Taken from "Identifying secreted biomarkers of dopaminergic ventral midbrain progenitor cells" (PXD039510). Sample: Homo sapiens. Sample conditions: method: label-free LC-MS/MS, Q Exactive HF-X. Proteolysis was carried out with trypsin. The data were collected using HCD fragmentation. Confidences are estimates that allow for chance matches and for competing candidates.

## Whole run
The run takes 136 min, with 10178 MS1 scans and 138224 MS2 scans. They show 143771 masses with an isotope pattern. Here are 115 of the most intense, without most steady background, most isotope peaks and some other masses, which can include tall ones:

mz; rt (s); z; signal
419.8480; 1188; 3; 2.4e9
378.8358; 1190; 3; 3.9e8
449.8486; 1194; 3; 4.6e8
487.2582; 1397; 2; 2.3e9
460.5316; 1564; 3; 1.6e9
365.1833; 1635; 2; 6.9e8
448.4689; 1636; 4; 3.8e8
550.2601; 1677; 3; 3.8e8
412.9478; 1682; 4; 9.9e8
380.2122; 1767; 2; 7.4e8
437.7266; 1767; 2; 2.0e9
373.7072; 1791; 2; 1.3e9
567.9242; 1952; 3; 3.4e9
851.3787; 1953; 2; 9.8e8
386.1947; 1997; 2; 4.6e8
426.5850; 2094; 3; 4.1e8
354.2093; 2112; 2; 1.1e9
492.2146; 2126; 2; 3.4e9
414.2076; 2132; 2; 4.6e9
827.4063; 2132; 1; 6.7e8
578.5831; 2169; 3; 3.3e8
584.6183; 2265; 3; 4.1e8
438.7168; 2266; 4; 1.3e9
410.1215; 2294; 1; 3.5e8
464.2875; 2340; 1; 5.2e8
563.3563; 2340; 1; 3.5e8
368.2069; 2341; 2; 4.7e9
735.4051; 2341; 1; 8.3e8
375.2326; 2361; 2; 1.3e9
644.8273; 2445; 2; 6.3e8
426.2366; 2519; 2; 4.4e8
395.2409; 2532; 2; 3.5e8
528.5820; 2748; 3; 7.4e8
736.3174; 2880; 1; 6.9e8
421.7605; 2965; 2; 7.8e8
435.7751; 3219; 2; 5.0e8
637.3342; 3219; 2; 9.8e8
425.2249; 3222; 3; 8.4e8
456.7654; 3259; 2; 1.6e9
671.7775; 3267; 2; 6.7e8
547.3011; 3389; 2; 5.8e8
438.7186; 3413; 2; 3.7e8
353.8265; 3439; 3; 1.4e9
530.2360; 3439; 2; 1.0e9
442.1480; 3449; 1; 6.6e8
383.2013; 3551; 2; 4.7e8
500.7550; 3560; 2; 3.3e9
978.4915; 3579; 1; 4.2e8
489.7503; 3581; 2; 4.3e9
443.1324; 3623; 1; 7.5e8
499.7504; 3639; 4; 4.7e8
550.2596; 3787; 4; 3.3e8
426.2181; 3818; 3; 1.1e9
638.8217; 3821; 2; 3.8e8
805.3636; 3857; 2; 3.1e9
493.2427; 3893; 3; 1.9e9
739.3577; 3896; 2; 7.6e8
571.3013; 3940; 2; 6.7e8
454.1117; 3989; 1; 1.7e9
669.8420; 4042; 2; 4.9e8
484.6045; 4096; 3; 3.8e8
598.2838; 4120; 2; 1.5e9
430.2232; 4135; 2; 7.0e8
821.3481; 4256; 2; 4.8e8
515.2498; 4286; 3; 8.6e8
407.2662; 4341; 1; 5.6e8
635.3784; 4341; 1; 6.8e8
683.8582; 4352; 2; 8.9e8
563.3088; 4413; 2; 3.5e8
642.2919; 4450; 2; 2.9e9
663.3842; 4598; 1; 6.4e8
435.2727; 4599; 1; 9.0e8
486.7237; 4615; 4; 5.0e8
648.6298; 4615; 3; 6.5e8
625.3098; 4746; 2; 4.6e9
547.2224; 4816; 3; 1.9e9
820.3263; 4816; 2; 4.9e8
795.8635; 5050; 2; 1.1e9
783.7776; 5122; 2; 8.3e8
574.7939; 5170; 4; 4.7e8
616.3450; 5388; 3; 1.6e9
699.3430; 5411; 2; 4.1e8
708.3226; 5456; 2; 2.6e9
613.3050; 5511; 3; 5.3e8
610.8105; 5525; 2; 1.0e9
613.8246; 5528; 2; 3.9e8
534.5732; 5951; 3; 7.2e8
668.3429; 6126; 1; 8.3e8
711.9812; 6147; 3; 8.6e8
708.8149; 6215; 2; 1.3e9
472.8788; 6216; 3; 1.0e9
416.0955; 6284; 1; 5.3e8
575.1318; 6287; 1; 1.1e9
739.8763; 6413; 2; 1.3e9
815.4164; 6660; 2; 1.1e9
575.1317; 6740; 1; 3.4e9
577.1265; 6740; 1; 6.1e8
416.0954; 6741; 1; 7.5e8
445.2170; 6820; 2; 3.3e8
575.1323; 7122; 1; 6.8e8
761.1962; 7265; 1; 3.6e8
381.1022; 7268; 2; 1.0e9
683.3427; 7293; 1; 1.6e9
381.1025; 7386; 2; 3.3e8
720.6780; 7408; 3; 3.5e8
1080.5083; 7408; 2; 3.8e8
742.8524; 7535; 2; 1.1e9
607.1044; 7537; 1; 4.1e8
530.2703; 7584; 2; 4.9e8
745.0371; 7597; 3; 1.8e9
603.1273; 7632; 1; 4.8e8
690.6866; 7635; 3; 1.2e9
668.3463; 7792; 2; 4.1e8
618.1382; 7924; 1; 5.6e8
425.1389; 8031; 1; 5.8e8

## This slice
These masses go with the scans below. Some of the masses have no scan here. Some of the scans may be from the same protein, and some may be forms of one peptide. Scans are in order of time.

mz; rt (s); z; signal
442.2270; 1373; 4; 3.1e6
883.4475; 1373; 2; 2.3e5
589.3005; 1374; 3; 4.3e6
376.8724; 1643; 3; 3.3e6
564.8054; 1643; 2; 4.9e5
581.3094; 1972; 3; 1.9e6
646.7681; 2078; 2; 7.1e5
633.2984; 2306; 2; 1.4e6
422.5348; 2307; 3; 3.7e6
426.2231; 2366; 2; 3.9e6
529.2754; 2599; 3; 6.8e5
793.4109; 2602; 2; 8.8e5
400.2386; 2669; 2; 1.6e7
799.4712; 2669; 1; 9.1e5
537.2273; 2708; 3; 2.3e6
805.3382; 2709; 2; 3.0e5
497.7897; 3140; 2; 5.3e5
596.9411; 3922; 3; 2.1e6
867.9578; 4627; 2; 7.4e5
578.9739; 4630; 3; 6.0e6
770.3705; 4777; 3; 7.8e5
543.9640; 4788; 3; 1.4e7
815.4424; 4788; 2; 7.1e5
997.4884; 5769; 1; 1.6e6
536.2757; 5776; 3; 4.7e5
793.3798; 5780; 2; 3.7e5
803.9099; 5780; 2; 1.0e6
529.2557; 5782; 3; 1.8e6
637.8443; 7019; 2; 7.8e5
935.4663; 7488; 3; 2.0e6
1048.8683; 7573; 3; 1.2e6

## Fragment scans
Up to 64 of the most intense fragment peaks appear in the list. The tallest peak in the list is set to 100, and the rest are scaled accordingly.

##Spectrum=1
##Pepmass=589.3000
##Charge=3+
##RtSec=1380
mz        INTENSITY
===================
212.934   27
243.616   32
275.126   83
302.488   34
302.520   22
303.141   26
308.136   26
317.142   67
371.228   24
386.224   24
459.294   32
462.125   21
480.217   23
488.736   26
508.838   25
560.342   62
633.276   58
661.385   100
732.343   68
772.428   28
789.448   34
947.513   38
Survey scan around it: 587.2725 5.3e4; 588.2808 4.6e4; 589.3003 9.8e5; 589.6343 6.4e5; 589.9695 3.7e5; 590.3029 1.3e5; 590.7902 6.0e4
Marked peaks:
459.294: y4
560.342: y5 +T
661.385: y6 +T
789.448: y7 +Q
947.513: y9 +GT
275.126: b2 +HH
633.276: b5 +QTE
317.142: b5^2+
732.343: b6 +V
371.228: y3-NH3
772.428: y7-NH3
386.224: y7-H2O^2+
243.616: b4-H2O^2+
308.136: b5-H2O^2+
480.217: b9-H2O^2+
Sequences that fit:
#1 HHQTEVSGTQTTAQLK	secure, 99%

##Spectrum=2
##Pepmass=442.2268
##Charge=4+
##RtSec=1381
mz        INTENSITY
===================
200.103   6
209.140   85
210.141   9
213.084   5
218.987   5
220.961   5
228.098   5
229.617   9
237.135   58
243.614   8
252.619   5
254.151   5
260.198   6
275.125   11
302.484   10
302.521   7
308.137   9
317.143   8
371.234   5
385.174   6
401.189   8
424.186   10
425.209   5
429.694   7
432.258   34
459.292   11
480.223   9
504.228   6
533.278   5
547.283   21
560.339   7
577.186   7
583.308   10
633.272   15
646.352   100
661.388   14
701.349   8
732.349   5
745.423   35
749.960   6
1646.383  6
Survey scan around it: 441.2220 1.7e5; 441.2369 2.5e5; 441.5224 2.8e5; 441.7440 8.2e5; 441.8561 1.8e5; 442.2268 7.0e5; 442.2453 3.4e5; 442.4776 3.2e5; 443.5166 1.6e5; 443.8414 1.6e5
Same neutral mass as scan 1, at another charge and at about the same time. Shared peaks include scan 1's b2, b5, b5^2+, b6, y4, y5 and y6.
Marked peaks:
260.198: y2 +LK
459.292: y4 +AQ
560.339: y5 +T
661.388: y6 +T
275.125: b2 +HH
504.228: b4 +QT
252.619: b4^2+
633.272: b5 +E
317.143: b5^2+
732.349: b6 +V
371.234: y3-NH3
385.174: b3-H2O
243.614: b4-H2O^2+
308.137: b5-H2O^2+
401.189: b7-H2O^2+
429.694: b8-H2O^2+
480.223: b9-H2O^2+
Sequences that fit:
#1 HHQTEVSGTQTTAQLK	secure, 99%

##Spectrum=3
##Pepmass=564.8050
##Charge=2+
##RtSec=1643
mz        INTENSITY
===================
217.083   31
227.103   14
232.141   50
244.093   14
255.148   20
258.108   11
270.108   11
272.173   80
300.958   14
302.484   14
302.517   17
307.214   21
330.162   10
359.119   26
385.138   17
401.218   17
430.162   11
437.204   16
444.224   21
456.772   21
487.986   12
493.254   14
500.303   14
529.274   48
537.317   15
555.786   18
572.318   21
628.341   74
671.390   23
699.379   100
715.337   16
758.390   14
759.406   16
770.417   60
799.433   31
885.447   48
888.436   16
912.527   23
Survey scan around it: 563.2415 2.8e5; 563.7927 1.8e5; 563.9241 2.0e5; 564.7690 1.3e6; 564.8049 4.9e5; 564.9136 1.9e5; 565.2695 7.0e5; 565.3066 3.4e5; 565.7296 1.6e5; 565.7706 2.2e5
Marked peaks:
232.141: y2 +GR
444.224: y4 +PD
572.318: y5 +K
671.390: y6 +V
799.433: y8 +GA
912.527: y9 +L
456.772: y9^2+
217.083: b2 +SE
330.162: b3 +L
270.108: internal-PDG
Sequences that fit:
#1 SELGAVKPDGR	secure, 99%
Probably mixed in: GGEDAAVQEPR, 2+, precursor 564.77. Ions: b3 244.093, y2 272.173, b4 359.119, y3 401.218, b5 430.162, y4 529.274, y5 628.341, y6 699.379, y7 770.417, y8 885.447

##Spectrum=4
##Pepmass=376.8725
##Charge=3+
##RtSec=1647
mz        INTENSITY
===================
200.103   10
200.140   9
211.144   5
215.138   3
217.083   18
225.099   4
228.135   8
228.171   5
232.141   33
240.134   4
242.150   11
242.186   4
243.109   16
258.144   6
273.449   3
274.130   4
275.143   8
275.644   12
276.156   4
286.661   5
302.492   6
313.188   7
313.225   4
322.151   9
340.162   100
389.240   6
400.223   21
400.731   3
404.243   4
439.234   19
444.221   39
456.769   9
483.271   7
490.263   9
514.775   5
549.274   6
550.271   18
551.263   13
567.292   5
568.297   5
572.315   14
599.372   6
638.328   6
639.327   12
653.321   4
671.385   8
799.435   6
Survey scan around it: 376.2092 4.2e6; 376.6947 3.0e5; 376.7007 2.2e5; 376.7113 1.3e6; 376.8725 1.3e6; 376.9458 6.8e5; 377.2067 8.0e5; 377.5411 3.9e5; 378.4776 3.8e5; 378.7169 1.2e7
The same neutral mass as scan 3, in a different charge state and at about the same time. Shared peaks include that scan's b2, y2, y4, y5, y6, y8 and y9^2+.
Marked peaks:
232.141: y2 +GR
444.221: y4 +PD
572.315: y5 +K
286.661: y5^2+
671.385: y6 +V
799.435: y8 +GA
400.223: y8^2+
456.769: y9^2+ +L
217.083: b2 +SE
228.135: internal-GAV
242.150: internal-LGA
Sequences that fit:
#1 SELGAVKPDGR	secure, 99%

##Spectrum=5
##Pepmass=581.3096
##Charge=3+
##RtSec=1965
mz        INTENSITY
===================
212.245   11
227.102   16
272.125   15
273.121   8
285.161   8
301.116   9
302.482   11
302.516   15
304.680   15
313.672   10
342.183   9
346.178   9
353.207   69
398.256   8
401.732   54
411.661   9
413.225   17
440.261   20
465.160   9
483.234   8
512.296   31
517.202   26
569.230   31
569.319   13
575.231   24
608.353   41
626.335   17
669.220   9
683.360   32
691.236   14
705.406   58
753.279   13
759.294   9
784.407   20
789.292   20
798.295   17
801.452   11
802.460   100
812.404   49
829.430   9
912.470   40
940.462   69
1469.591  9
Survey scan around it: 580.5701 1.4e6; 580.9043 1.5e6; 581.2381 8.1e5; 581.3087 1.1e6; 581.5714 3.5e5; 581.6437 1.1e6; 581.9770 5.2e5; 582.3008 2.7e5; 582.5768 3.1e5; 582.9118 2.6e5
Marked peaks:
440.261: y4
608.353: y6 +PA
304.680: y6^2+
705.406: y7 +P
353.207: y7^2+
802.460: y8 +P
401.732: y8^2+
413.225: b5
512.296: b6 +V
569.319: b7 +G
285.161: b7^2+
626.335: b8 +G
313.672: b8^2+
683.360: b9 +G
812.404: b10 +E
940.462: b11 +Q
784.407: b18^2+
912.470: a11
301.116: internal-GGGE
Sequences that fit:
#1 RGGAAVGGGEQPPPAPAPR	secure, 99%

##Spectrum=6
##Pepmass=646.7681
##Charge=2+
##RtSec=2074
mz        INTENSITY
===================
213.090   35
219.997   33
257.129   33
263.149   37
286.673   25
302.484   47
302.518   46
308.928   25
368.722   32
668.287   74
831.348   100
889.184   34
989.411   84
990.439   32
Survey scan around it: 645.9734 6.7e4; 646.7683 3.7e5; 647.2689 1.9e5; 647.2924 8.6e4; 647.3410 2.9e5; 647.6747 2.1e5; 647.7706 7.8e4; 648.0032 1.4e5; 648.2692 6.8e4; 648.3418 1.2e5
Marked peaks:
668.287: y5
831.348: y6 +Y
989.411: y8 +GT
Sequences that fit:
#1 DSTGTYTC(cys)VAR	outside chance, 35%
#2 another sequence or form	favoured, 65%

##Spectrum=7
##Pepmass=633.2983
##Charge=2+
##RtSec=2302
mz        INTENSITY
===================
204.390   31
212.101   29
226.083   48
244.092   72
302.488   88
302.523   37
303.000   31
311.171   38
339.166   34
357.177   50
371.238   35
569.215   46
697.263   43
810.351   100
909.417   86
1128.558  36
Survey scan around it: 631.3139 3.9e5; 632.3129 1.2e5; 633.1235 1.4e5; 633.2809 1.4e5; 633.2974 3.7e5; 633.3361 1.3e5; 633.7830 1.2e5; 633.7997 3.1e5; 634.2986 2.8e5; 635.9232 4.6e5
Marked peaks:
569.215: y4
697.263: y5 +Q
810.351: y6 +I
909.417: y7 +V
244.092: b2 +EN
357.177: b3 +I
226.083: b2-H2O
339.166: b3-H2O
Sequences that fit:
#1 ENIVIQC(cys)EAK	probable, 85%
#2 another sequence or form	outside chance, 15%

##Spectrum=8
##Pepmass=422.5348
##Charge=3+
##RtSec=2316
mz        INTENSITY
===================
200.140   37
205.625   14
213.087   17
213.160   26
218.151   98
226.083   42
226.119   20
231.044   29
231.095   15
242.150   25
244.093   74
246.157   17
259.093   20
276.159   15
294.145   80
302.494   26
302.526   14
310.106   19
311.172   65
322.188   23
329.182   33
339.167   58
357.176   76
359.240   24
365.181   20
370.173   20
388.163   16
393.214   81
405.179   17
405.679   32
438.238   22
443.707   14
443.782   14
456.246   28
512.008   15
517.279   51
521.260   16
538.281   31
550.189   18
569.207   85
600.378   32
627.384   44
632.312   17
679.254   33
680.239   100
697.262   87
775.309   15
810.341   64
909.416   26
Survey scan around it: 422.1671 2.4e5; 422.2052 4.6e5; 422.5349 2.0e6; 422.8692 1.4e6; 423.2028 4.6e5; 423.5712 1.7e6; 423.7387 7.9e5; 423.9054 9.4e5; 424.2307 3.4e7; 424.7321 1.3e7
The same neutral mass as scan 7, in a different charge state and at about the same time. Shared peaks include that scan's b2, b3, y4, y5, y6 and y7.
Marked peaks:
218.151: y2 +AK
569.207: y4 +C(cys)E
697.262: y5 +Q
810.341: y6 +I
405.679: y6^2+
909.416: y7 +V
244.093: b2 +EN
357.176: b3 +I
456.246: b4 +V
200.140: y2-H2O
679.254: y5-H2O
680.239: y5-NH3
226.083: b2-H2O
339.167: b3-H2O
438.238: b4-H2O
329.182: a3
213.160: internal-IV
242.150: internal-IQ
Sequences that fit:
#1 ENIVIQC(cys)EAK	probable, 90%

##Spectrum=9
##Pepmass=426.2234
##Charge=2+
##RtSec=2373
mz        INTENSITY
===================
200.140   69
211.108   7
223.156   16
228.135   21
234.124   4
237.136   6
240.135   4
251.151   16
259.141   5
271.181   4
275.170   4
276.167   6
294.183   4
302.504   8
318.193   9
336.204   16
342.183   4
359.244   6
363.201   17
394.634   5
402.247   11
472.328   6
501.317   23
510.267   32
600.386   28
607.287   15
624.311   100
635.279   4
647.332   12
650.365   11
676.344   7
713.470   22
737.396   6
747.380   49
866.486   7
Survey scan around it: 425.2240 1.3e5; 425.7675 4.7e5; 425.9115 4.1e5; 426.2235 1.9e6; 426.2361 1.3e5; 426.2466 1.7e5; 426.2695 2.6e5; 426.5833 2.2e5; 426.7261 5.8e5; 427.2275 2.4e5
Marked peaks:
276.167: y2 +TR
363.201: y3 +S
510.267: y4 +F
624.311: y5 +N
737.396: y6 +L
228.135: b2 +NL
342.183: b3 +N
259.141: y2-NH3
607.287: y5-NH3
211.108: b2-NH3
200.140: a2
Sequences that fit:
#1 NLNFSTR	secure, 99%

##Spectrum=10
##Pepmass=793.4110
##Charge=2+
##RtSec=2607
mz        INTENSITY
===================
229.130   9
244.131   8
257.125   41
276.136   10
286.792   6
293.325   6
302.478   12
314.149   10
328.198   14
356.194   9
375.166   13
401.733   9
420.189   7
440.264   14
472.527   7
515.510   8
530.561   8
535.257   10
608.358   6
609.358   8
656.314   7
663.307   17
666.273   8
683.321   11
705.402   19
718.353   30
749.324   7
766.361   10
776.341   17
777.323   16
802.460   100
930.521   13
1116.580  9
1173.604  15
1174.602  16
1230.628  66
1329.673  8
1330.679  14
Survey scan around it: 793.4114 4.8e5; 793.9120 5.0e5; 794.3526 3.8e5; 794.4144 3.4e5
Compared with scan 5, the neutral mass is about 156.10 Da lighter. The peaks in common include scan 5's y4, y6, y7 and y8. Shifted by that mass: that scan's b5 to 257.125 (b4 here), b6 to 356.194 (b5 here).
Marked peaks:
440.264: y4
608.358: y6 +PA
705.402: y7 +P
802.460: y8 +P
930.521: y9 +Q
1116.580: y11 +GE
1173.604: y12 +G
1230.628: y13 +G
1329.673: y14 +V
257.125: b4
356.194: b5 +V
766.361: b10-H2O
229.130: a4
328.198: a5
1174.602: y12 isotope
Sequences that fit:
#1 GGAAVGGGEQPPPAPAPR	secure, 99%

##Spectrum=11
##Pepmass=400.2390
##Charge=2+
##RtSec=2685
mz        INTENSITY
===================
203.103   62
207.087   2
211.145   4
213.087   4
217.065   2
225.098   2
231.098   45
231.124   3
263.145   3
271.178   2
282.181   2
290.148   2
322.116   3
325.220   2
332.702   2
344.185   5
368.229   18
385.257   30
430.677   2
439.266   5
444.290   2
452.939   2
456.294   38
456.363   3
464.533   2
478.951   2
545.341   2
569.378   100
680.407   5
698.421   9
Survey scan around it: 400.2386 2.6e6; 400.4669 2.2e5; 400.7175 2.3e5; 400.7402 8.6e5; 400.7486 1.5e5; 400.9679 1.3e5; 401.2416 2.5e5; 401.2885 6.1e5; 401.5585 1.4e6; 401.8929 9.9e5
Marked peaks:
456.294: y4
569.378: y5 +L
698.421: y6 +E
231.098: b2 +TE
344.185: b3 +L
271.178: y2-NH3
439.266: y4-NH3
680.407: y6-H2O
213.087: b2-H2O
203.103: a2
211.145: internal-LP
282.181: internal-LPA
Sequences that fit:
#1 TELPALR	probable, 90%

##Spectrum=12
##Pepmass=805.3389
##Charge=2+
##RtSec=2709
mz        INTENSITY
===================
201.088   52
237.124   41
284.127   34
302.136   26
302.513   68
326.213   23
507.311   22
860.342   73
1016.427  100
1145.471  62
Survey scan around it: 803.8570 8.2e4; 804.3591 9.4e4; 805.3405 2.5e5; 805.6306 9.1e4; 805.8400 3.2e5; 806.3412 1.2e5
Marked peaks:
860.342: y6
1016.427: y8 +GV
1145.471: y9 +E
201.088: b2 +AE
302.136: b3 +T
284.127: b3-H2O
Sequences that fit:
#1 AETYEGVYQC(cys)TAR	outside chance, 35%
#2 another sequence or form	favoured, 65%

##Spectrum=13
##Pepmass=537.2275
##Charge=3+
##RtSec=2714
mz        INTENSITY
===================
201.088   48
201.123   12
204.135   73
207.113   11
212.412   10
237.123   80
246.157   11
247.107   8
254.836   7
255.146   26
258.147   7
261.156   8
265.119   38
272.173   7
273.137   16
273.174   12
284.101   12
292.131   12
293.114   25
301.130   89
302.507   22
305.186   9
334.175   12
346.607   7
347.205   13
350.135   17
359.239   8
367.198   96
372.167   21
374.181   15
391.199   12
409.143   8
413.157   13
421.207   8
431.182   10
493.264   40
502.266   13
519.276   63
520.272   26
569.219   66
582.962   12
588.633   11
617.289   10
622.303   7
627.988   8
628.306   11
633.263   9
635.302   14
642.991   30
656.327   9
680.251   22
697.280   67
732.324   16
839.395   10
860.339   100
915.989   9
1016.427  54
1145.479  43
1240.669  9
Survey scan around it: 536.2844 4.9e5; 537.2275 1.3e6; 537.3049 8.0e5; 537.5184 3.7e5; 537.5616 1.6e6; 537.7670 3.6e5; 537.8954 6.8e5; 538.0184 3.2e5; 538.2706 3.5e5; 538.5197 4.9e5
Marked peaks:
246.157: y2 +AR
347.205: y3 +T
569.219: y4 +C(cys)
697.280: y5 +Q
860.339: y6 +Y
1016.427: y8 +GV
1145.479: y9 +E
201.088: b2 +AE
680.251: y5-NH3
732.324: b7-H2O
350.135: internal-YEG
391.199: internal-VYQ
Sequences that fit:
#1 AETYEGVYQC(cys)TAR	probable, 90%

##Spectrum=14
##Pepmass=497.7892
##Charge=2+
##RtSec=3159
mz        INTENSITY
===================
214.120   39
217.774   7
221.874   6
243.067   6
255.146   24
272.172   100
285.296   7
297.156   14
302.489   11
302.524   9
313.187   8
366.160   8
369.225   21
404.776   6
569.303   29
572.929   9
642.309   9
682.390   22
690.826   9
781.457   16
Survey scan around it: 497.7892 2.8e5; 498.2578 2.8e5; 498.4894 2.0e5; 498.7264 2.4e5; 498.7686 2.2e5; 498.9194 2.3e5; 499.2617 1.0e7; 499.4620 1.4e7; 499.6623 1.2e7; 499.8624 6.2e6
Marked peaks:
272.172: y2 +PR
369.225: y3 +P
569.303: y5 +AE
682.390: y6 +L
781.457: y7 +V
214.120: b2 +VN
313.187: b3 +V
255.146: y2-NH3
Sequences that fit:
#1 VNVLAEPPR	secure, 99%

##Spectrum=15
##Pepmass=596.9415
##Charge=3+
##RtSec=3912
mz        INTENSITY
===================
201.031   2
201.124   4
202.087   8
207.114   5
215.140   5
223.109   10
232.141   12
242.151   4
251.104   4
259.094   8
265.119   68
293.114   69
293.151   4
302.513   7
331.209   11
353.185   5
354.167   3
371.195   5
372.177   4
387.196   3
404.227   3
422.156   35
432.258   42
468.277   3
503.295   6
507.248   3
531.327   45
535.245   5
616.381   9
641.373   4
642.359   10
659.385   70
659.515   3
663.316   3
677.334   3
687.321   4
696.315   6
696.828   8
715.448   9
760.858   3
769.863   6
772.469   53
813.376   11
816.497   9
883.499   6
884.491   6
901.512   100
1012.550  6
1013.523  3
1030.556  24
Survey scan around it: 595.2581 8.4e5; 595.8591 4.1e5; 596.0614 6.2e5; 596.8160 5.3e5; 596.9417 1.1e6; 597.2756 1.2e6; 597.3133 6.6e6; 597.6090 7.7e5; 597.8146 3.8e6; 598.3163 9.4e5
Marked peaks:
404.227: y3 +QTR
503.295: y4 +V
616.381: y5 +L
715.448: y6 +V
816.497: y7 +T
769.863: y12^2+
813.376: y13^2+ +S
251.104: b2 +YS
387.196: y3-NH3
468.277: y8-H2O^2+
687.321: y11-H2O^2+
760.858: y12-H2O^2+
223.109: a2
Sequences that fit:
#1 YSFC(cys)TDHTVLVQTR	outside chance, 35%
#2 another sequence or form	favoured, 65%

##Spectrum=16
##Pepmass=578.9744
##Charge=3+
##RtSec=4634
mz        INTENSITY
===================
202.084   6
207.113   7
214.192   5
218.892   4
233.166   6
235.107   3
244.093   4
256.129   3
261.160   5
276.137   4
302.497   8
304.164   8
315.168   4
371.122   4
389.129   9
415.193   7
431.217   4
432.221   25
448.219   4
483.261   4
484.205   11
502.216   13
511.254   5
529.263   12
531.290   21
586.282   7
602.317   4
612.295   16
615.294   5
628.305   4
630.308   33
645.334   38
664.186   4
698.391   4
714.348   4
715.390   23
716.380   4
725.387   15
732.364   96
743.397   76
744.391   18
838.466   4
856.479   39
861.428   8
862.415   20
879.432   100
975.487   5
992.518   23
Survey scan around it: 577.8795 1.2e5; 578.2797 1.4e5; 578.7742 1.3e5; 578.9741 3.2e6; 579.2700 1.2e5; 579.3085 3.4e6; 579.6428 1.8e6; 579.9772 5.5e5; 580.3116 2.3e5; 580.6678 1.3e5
Marked peaks:
304.164: y2 +ER
432.221: y3 +Q
531.290: y4 +V
645.334: y5 +N
732.364: y6 +S
879.432: y7 +F
992.518: y8 +I
529.263: b5
630.308: b6 +T
743.397: b7 +I
856.479: b8 +I
716.380: b13^2+
415.193: y3-NH3
628.305: y5-NH3
714.348: y6-H2O
861.428: y7-H2O
862.415: y7-NH3
431.217: y7-H2O^2+
975.487: y8-NH3
511.254: b5-H2O
256.129: b5-H2O^2+
612.295: b6-H2O
725.387: b7-H2O
838.466: b8-H2O
214.192: a2
602.317: a6
202.084: internal-SN
207.113: internal-FS-CO
233.166: internal-IF-CO
235.107: internal-FS
261.160: internal-IF
389.129: internal-DGDT
448.219: internal-FSNV
Sequences that fit:
#1 KIDGDTIIFSNVQER	secure, 99%

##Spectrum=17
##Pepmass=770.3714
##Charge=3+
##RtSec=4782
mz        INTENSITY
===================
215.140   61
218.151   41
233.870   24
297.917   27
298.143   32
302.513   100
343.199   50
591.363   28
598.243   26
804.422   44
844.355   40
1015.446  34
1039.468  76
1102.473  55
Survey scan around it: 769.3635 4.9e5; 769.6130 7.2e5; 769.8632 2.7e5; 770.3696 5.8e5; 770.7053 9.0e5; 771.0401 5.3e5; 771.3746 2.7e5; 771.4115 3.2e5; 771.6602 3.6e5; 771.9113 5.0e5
Marked peaks:
218.151: y2 +AK
1015.446: y8
1102.473: y9 +S
215.140: b2 +TL
343.199: b3 +Q
1039.468: y18-NH3^2+
Sequences that fit:
#1 TLQIIHVSEADSGNYQC(cys)IAK	outside chance, 35%
#2 another sequence or form	favoured, 65%

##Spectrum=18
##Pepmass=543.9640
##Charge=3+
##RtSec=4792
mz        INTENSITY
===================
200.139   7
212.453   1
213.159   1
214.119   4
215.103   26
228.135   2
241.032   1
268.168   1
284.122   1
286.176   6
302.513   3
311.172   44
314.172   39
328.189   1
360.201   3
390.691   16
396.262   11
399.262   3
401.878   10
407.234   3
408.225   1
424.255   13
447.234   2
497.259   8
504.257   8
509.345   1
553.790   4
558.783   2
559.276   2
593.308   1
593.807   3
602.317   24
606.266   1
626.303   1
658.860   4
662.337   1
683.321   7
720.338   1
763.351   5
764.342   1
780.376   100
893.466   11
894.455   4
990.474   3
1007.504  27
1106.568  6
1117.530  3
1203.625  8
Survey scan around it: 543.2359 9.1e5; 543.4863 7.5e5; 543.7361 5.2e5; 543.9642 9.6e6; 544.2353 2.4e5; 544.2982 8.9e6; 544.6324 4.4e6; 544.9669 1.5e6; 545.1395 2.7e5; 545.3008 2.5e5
Marked peaks:
360.201: y3 +GQR
497.259: y4 +H
626.303: y5 +E
683.321: y6 +G
780.376: y7 +P
390.691: y7^2+
893.466: y8 +L
447.234: y8^2+
1007.504: y9 +N
504.257: y9^2+
1106.568: y10 +V
553.790: y10^2+
1203.625: y11 +P
602.317: y11^2+
658.860: y12^2+ +I
215.103: b2 +VD
314.172: b3 +V
763.351: y7-NH3
990.474: y9-NH3
593.308: y11-H2O^2+
593.807: y11-NH3^2+
286.176: a3
200.139: internal-NL-CO
213.159: internal-VI
214.119: internal-VN
228.135: internal-NL
268.168: internal-LPG
284.122: internal-PGE
311.172: internal-PVN
328.189: internal-DVI
424.255: internal-IPVN
606.266: internal-PGEHGQ
Sequences that fit:
#1 VDVIPVNLPGEHGQR	secure, 99%

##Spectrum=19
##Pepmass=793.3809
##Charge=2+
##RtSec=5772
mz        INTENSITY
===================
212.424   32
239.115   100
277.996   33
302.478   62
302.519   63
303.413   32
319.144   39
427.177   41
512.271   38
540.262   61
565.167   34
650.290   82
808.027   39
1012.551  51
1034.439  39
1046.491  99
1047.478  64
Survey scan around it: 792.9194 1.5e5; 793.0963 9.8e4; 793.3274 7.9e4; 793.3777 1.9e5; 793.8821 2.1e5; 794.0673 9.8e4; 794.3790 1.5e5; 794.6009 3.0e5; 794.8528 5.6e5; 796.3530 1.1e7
Marked peaks:
319.144: y2 +HY
650.290: y5 +PFS
1046.491: y9
239.115: b2 +TH
427.177: b4 +GM
540.262: b5 +L
Sequences that fit:
#1 THGMLPGLEPFSHY	probable, 90%

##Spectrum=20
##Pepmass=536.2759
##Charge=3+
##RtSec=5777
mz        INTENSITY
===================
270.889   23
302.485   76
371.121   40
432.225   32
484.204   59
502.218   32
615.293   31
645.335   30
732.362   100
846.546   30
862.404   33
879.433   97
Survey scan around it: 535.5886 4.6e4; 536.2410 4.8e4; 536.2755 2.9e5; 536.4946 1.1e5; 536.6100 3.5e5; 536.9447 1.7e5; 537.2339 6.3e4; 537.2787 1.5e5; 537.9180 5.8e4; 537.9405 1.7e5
Against scan 16, this peptide measures about 128.10 Da lighter. Shared peaks include scan 16's y3, y5, y6 and y7. Shifted by that mass: scan 16's b6 to 502.218 (b5 here), b7 to 615.293 (b6 here).
Marked peaks:
432.225: y3 +QER
645.335: y5 +NV
732.362: y6 +S
879.433: y7 +F
502.218: b5
615.293: b6 +I
862.404: y7-NH3
484.204: b5-H2O
Sequences that fit:
#1 IDGDTIIFSNVQER	probable, 90%

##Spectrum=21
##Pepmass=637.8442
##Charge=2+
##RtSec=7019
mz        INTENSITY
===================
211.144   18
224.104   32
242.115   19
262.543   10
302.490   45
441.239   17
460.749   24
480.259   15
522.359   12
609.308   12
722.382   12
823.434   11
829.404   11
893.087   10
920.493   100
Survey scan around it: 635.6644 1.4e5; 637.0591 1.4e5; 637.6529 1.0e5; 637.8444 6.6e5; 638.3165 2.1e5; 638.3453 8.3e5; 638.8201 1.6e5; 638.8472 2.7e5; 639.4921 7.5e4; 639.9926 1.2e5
Marked peaks:
480.259: y3 +WFK
609.308: y4 +E
722.382: y5 +I
823.434: y6 +T
920.493: y7 +P
460.749: y7^2+
242.115: b3 +GSP
224.104: b3-H2O
211.144: internal-PL
Sequences that fit:
#1 GSPLPTIEWFK	secure, 99%

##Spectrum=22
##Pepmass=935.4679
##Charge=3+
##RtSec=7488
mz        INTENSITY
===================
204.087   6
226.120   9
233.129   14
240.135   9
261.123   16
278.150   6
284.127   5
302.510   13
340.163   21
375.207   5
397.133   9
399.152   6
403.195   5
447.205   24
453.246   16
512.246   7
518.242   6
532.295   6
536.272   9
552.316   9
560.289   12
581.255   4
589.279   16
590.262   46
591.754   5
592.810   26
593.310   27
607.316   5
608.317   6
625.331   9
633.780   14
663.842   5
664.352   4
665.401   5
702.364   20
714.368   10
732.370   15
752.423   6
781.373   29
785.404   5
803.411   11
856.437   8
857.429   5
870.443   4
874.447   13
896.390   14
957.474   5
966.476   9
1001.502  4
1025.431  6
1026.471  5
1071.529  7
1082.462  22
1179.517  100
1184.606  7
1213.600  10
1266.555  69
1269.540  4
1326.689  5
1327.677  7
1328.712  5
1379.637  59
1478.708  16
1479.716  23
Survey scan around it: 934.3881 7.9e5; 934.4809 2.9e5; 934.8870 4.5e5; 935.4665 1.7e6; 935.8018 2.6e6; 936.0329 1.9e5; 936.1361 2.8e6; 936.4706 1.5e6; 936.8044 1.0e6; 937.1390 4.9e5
Marked peaks:
397.133: y2 +C(cys)R
781.373: y6
896.390: y7 +D
1025.431: y8 +E
1082.462: y9 +G
1179.517: y10 +P
590.262: y10^2+
1266.555: y11 +S
633.780: y11^2+
1379.637: y12 +L
1478.708: y13 +V
1001.502: y18^2+
240.135: b3 +AAP
403.195: b4 +Y
589.279: b5 +W
702.364: b6 +I
803.411: b7 +T
874.447: b8 +A
1213.600: b11 +PQN
1326.689: b12 +L
581.255: y10-H2O^2+
957.474: y17-NH3^2+
785.404: b7-H2O
856.437: b8-H2O
375.207: a4
226.120: internal-PQ
233.129: internal-PY-CO
261.123: internal-PY
284.127: internal-PGE
340.163: internal-PQN
399.152: internal-PGED
447.205: internal-PYW
453.246: internal-PQNL
518.242: internal-APYW
552.316: internal-PQNLV
560.289: internal-PYWI
665.401: internal-PQNLVL
732.370: internal-PYWITA
1479.716: y13 isotope
Sequences that fit:
#1 AAPYWITAPQNLVLSPGEDGTLIC(cys)R	probable, 85%
#2 another sequence or form	outside chance, 15%

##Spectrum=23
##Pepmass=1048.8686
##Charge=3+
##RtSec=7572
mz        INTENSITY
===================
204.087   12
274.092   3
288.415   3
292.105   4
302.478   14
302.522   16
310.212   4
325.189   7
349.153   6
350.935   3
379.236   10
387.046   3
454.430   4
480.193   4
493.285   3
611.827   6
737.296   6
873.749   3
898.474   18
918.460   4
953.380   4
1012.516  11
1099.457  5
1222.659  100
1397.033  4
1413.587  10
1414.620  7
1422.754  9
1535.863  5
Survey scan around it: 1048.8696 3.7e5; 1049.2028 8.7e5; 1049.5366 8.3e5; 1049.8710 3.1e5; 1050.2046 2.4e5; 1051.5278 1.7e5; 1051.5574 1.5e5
Marked peaks:
898.474: y8
1012.516: y9 +N
1222.659: y11 +PI
611.827: y11^2+
1535.863: y14 +LSL
349.153: b3 +NAY
480.193: b4 +M
737.296: b6 +EQ
1099.457: b9 +SFQ
953.380: b8-H2O
310.212: internal-PVL
325.189: internal-LNP
Sequences that fit:
#1 NAYMEQSFQSLNPVLSLPINPAQVEQAR	probable, 90%

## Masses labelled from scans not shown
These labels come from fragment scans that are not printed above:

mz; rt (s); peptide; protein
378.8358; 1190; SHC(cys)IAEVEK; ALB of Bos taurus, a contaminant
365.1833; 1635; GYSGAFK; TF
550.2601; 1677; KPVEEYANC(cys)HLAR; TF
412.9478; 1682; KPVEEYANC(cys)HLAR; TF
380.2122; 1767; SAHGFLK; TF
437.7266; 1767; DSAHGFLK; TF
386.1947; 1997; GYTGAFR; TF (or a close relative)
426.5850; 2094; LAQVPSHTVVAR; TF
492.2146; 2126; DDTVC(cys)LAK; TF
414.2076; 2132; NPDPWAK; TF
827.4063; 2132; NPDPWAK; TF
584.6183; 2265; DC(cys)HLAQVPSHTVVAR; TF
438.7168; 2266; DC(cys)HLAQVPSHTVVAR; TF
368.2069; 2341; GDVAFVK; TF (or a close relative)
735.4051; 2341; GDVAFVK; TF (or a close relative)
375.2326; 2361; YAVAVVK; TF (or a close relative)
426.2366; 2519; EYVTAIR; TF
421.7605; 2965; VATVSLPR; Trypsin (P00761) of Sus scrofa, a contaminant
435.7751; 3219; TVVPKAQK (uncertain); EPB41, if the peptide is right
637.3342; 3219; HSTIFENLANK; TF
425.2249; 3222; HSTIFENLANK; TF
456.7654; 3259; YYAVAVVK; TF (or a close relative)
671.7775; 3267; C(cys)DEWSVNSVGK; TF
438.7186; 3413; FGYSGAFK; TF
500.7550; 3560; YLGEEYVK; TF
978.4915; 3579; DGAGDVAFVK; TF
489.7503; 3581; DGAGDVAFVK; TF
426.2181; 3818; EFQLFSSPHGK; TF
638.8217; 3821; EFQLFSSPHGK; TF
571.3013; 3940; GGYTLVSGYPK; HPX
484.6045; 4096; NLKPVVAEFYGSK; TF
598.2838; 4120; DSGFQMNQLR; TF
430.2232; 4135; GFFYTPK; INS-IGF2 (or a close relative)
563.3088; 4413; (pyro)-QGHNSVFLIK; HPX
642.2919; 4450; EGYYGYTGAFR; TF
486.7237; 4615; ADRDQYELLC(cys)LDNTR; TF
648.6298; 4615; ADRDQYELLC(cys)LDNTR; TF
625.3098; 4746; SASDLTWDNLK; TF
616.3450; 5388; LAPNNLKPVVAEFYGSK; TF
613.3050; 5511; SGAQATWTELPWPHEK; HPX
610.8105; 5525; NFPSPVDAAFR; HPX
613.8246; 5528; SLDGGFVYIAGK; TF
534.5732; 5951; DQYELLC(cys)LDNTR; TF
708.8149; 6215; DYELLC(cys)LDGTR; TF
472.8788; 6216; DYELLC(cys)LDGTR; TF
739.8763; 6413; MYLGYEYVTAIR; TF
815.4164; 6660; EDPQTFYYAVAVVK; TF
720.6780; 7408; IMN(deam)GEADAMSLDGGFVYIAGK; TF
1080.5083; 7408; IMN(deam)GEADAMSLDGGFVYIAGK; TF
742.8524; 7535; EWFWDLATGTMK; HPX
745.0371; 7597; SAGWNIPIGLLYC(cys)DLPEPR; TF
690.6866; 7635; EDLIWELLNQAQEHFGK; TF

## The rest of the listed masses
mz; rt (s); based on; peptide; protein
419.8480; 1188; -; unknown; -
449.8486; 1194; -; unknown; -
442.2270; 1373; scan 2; HHQTEVSGTQTTAQLK; NRCAM
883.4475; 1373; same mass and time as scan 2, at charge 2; HHQTEVSGTQTTAQLK; NRCAM
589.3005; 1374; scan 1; HHQTEVSGTQTTAQLK; NRCAM
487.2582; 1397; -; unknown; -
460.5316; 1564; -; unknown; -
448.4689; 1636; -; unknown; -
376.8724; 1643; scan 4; SELGAVKPDGR; XYLT1
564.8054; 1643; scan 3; SELGAVKPDGR; XYLT1
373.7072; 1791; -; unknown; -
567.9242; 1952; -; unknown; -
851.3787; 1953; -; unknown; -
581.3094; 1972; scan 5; RGGAAVGGGEQPPPAPAPR; XYLT1
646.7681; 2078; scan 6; DSTGTYTC(cys)VAR (only a guess); NRCAM, if the peptide is right
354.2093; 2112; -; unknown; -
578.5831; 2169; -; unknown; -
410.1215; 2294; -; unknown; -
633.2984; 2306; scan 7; ENIVIQC(cys)EAK; NRCAM
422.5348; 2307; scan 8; ENIVIQC(cys)EAK; NRCAM
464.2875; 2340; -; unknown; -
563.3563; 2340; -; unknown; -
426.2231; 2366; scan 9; NLNFSTR; NRCAM
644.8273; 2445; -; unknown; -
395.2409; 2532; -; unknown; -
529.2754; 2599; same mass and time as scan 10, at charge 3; GGAAVGGGEQPPPAPAPR; XYLT1
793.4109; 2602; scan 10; GGAAVGGGEQPPPAPAPR; XYLT1
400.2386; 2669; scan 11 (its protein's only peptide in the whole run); TELPALR; ADAMTS10 (rests on one peptide)
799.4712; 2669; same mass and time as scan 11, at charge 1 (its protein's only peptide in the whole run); TELPALR; ADAMTS10 (rests on one peptide)
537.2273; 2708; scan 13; AETYEGVYQC(cys)TAR; NRCAM
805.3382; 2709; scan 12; AETYEGVYQC(cys)TAR (only a guess); NRCAM, if the peptide is right
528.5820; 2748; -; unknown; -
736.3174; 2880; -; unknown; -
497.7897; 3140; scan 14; VNVLAEPPR; NRCAM
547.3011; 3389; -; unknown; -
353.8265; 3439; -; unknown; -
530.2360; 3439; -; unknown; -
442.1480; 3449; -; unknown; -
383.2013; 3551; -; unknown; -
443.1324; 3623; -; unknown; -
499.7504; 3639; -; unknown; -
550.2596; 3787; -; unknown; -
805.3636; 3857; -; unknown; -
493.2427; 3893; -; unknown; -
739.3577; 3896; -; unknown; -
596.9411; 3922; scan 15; YSFC(cys)TDHTVLVQTR (only a guess); FN1, if the peptide is right
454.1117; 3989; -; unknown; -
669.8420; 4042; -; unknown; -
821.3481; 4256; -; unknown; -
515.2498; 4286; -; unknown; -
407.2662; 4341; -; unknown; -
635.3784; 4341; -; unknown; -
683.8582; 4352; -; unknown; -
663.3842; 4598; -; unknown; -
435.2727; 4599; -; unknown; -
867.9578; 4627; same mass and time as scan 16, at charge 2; KIDGDTIIFSNVQER; NRCAM
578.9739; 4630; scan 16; KIDGDTIIFSNVQER; NRCAM
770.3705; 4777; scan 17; TLQIIHVSEADSGNYQC(cys)IAK (only a guess); NRCAM, if the peptide is right
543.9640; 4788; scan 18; VDVIPVNLPGEHGQR; FN1
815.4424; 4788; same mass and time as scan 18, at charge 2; VDVIPVNLPGEHGQR; FN1
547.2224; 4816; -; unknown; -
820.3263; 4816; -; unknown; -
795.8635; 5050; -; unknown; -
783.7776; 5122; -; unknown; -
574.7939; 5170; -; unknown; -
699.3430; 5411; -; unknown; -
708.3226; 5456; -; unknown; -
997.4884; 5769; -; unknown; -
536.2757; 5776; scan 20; IDGDTIIFSNVQER; NRCAM
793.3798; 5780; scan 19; THGMLPGLEPFSHY; NRCAM
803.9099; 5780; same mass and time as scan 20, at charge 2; IDGDTIIFSNVQER; NRCAM
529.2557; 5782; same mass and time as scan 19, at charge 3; THGMLPGLEPFSHY; NRCAM
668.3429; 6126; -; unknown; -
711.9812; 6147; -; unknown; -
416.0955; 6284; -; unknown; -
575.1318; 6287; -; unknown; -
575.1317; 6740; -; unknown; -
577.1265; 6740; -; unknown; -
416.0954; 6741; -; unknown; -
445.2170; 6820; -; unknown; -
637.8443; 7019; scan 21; GSPLPTIEWFK; NRCAM
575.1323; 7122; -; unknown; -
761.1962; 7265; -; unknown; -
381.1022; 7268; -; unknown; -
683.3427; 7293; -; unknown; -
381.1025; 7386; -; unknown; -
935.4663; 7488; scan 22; AAPYWITAPQNLVLSPGEDGTLIC(cys)R; NRCAM
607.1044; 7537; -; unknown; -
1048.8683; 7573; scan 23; NAYMEQSFQSLNPVLSLPINPAQVEQAR; XYLT1
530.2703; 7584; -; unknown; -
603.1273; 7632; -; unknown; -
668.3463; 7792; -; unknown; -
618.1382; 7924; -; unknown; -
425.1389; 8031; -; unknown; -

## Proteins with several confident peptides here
- Scans 1, 2, 7, 8, 9, 13, 14, 16, 19, 20, 21 and 22: 10 peptides of Neuronal cell adhesion molecule (NRCAM, Q92823). These scans cover residues 62-71, 114-126, 359-383, 411-425, 447-455, 480-490, 695-710, 911-924 and 1017-1023 of its 1304 residues. Scans 6, 12 and 17 may belong here too.
- Scans 3, 4, 5, 10 and 23: 4 peptides of Xylosyltransferase 1 (XYLT1, Q86Y38). These scans cover residues 46-64, 865-892 and 947-957 of its 959 residues.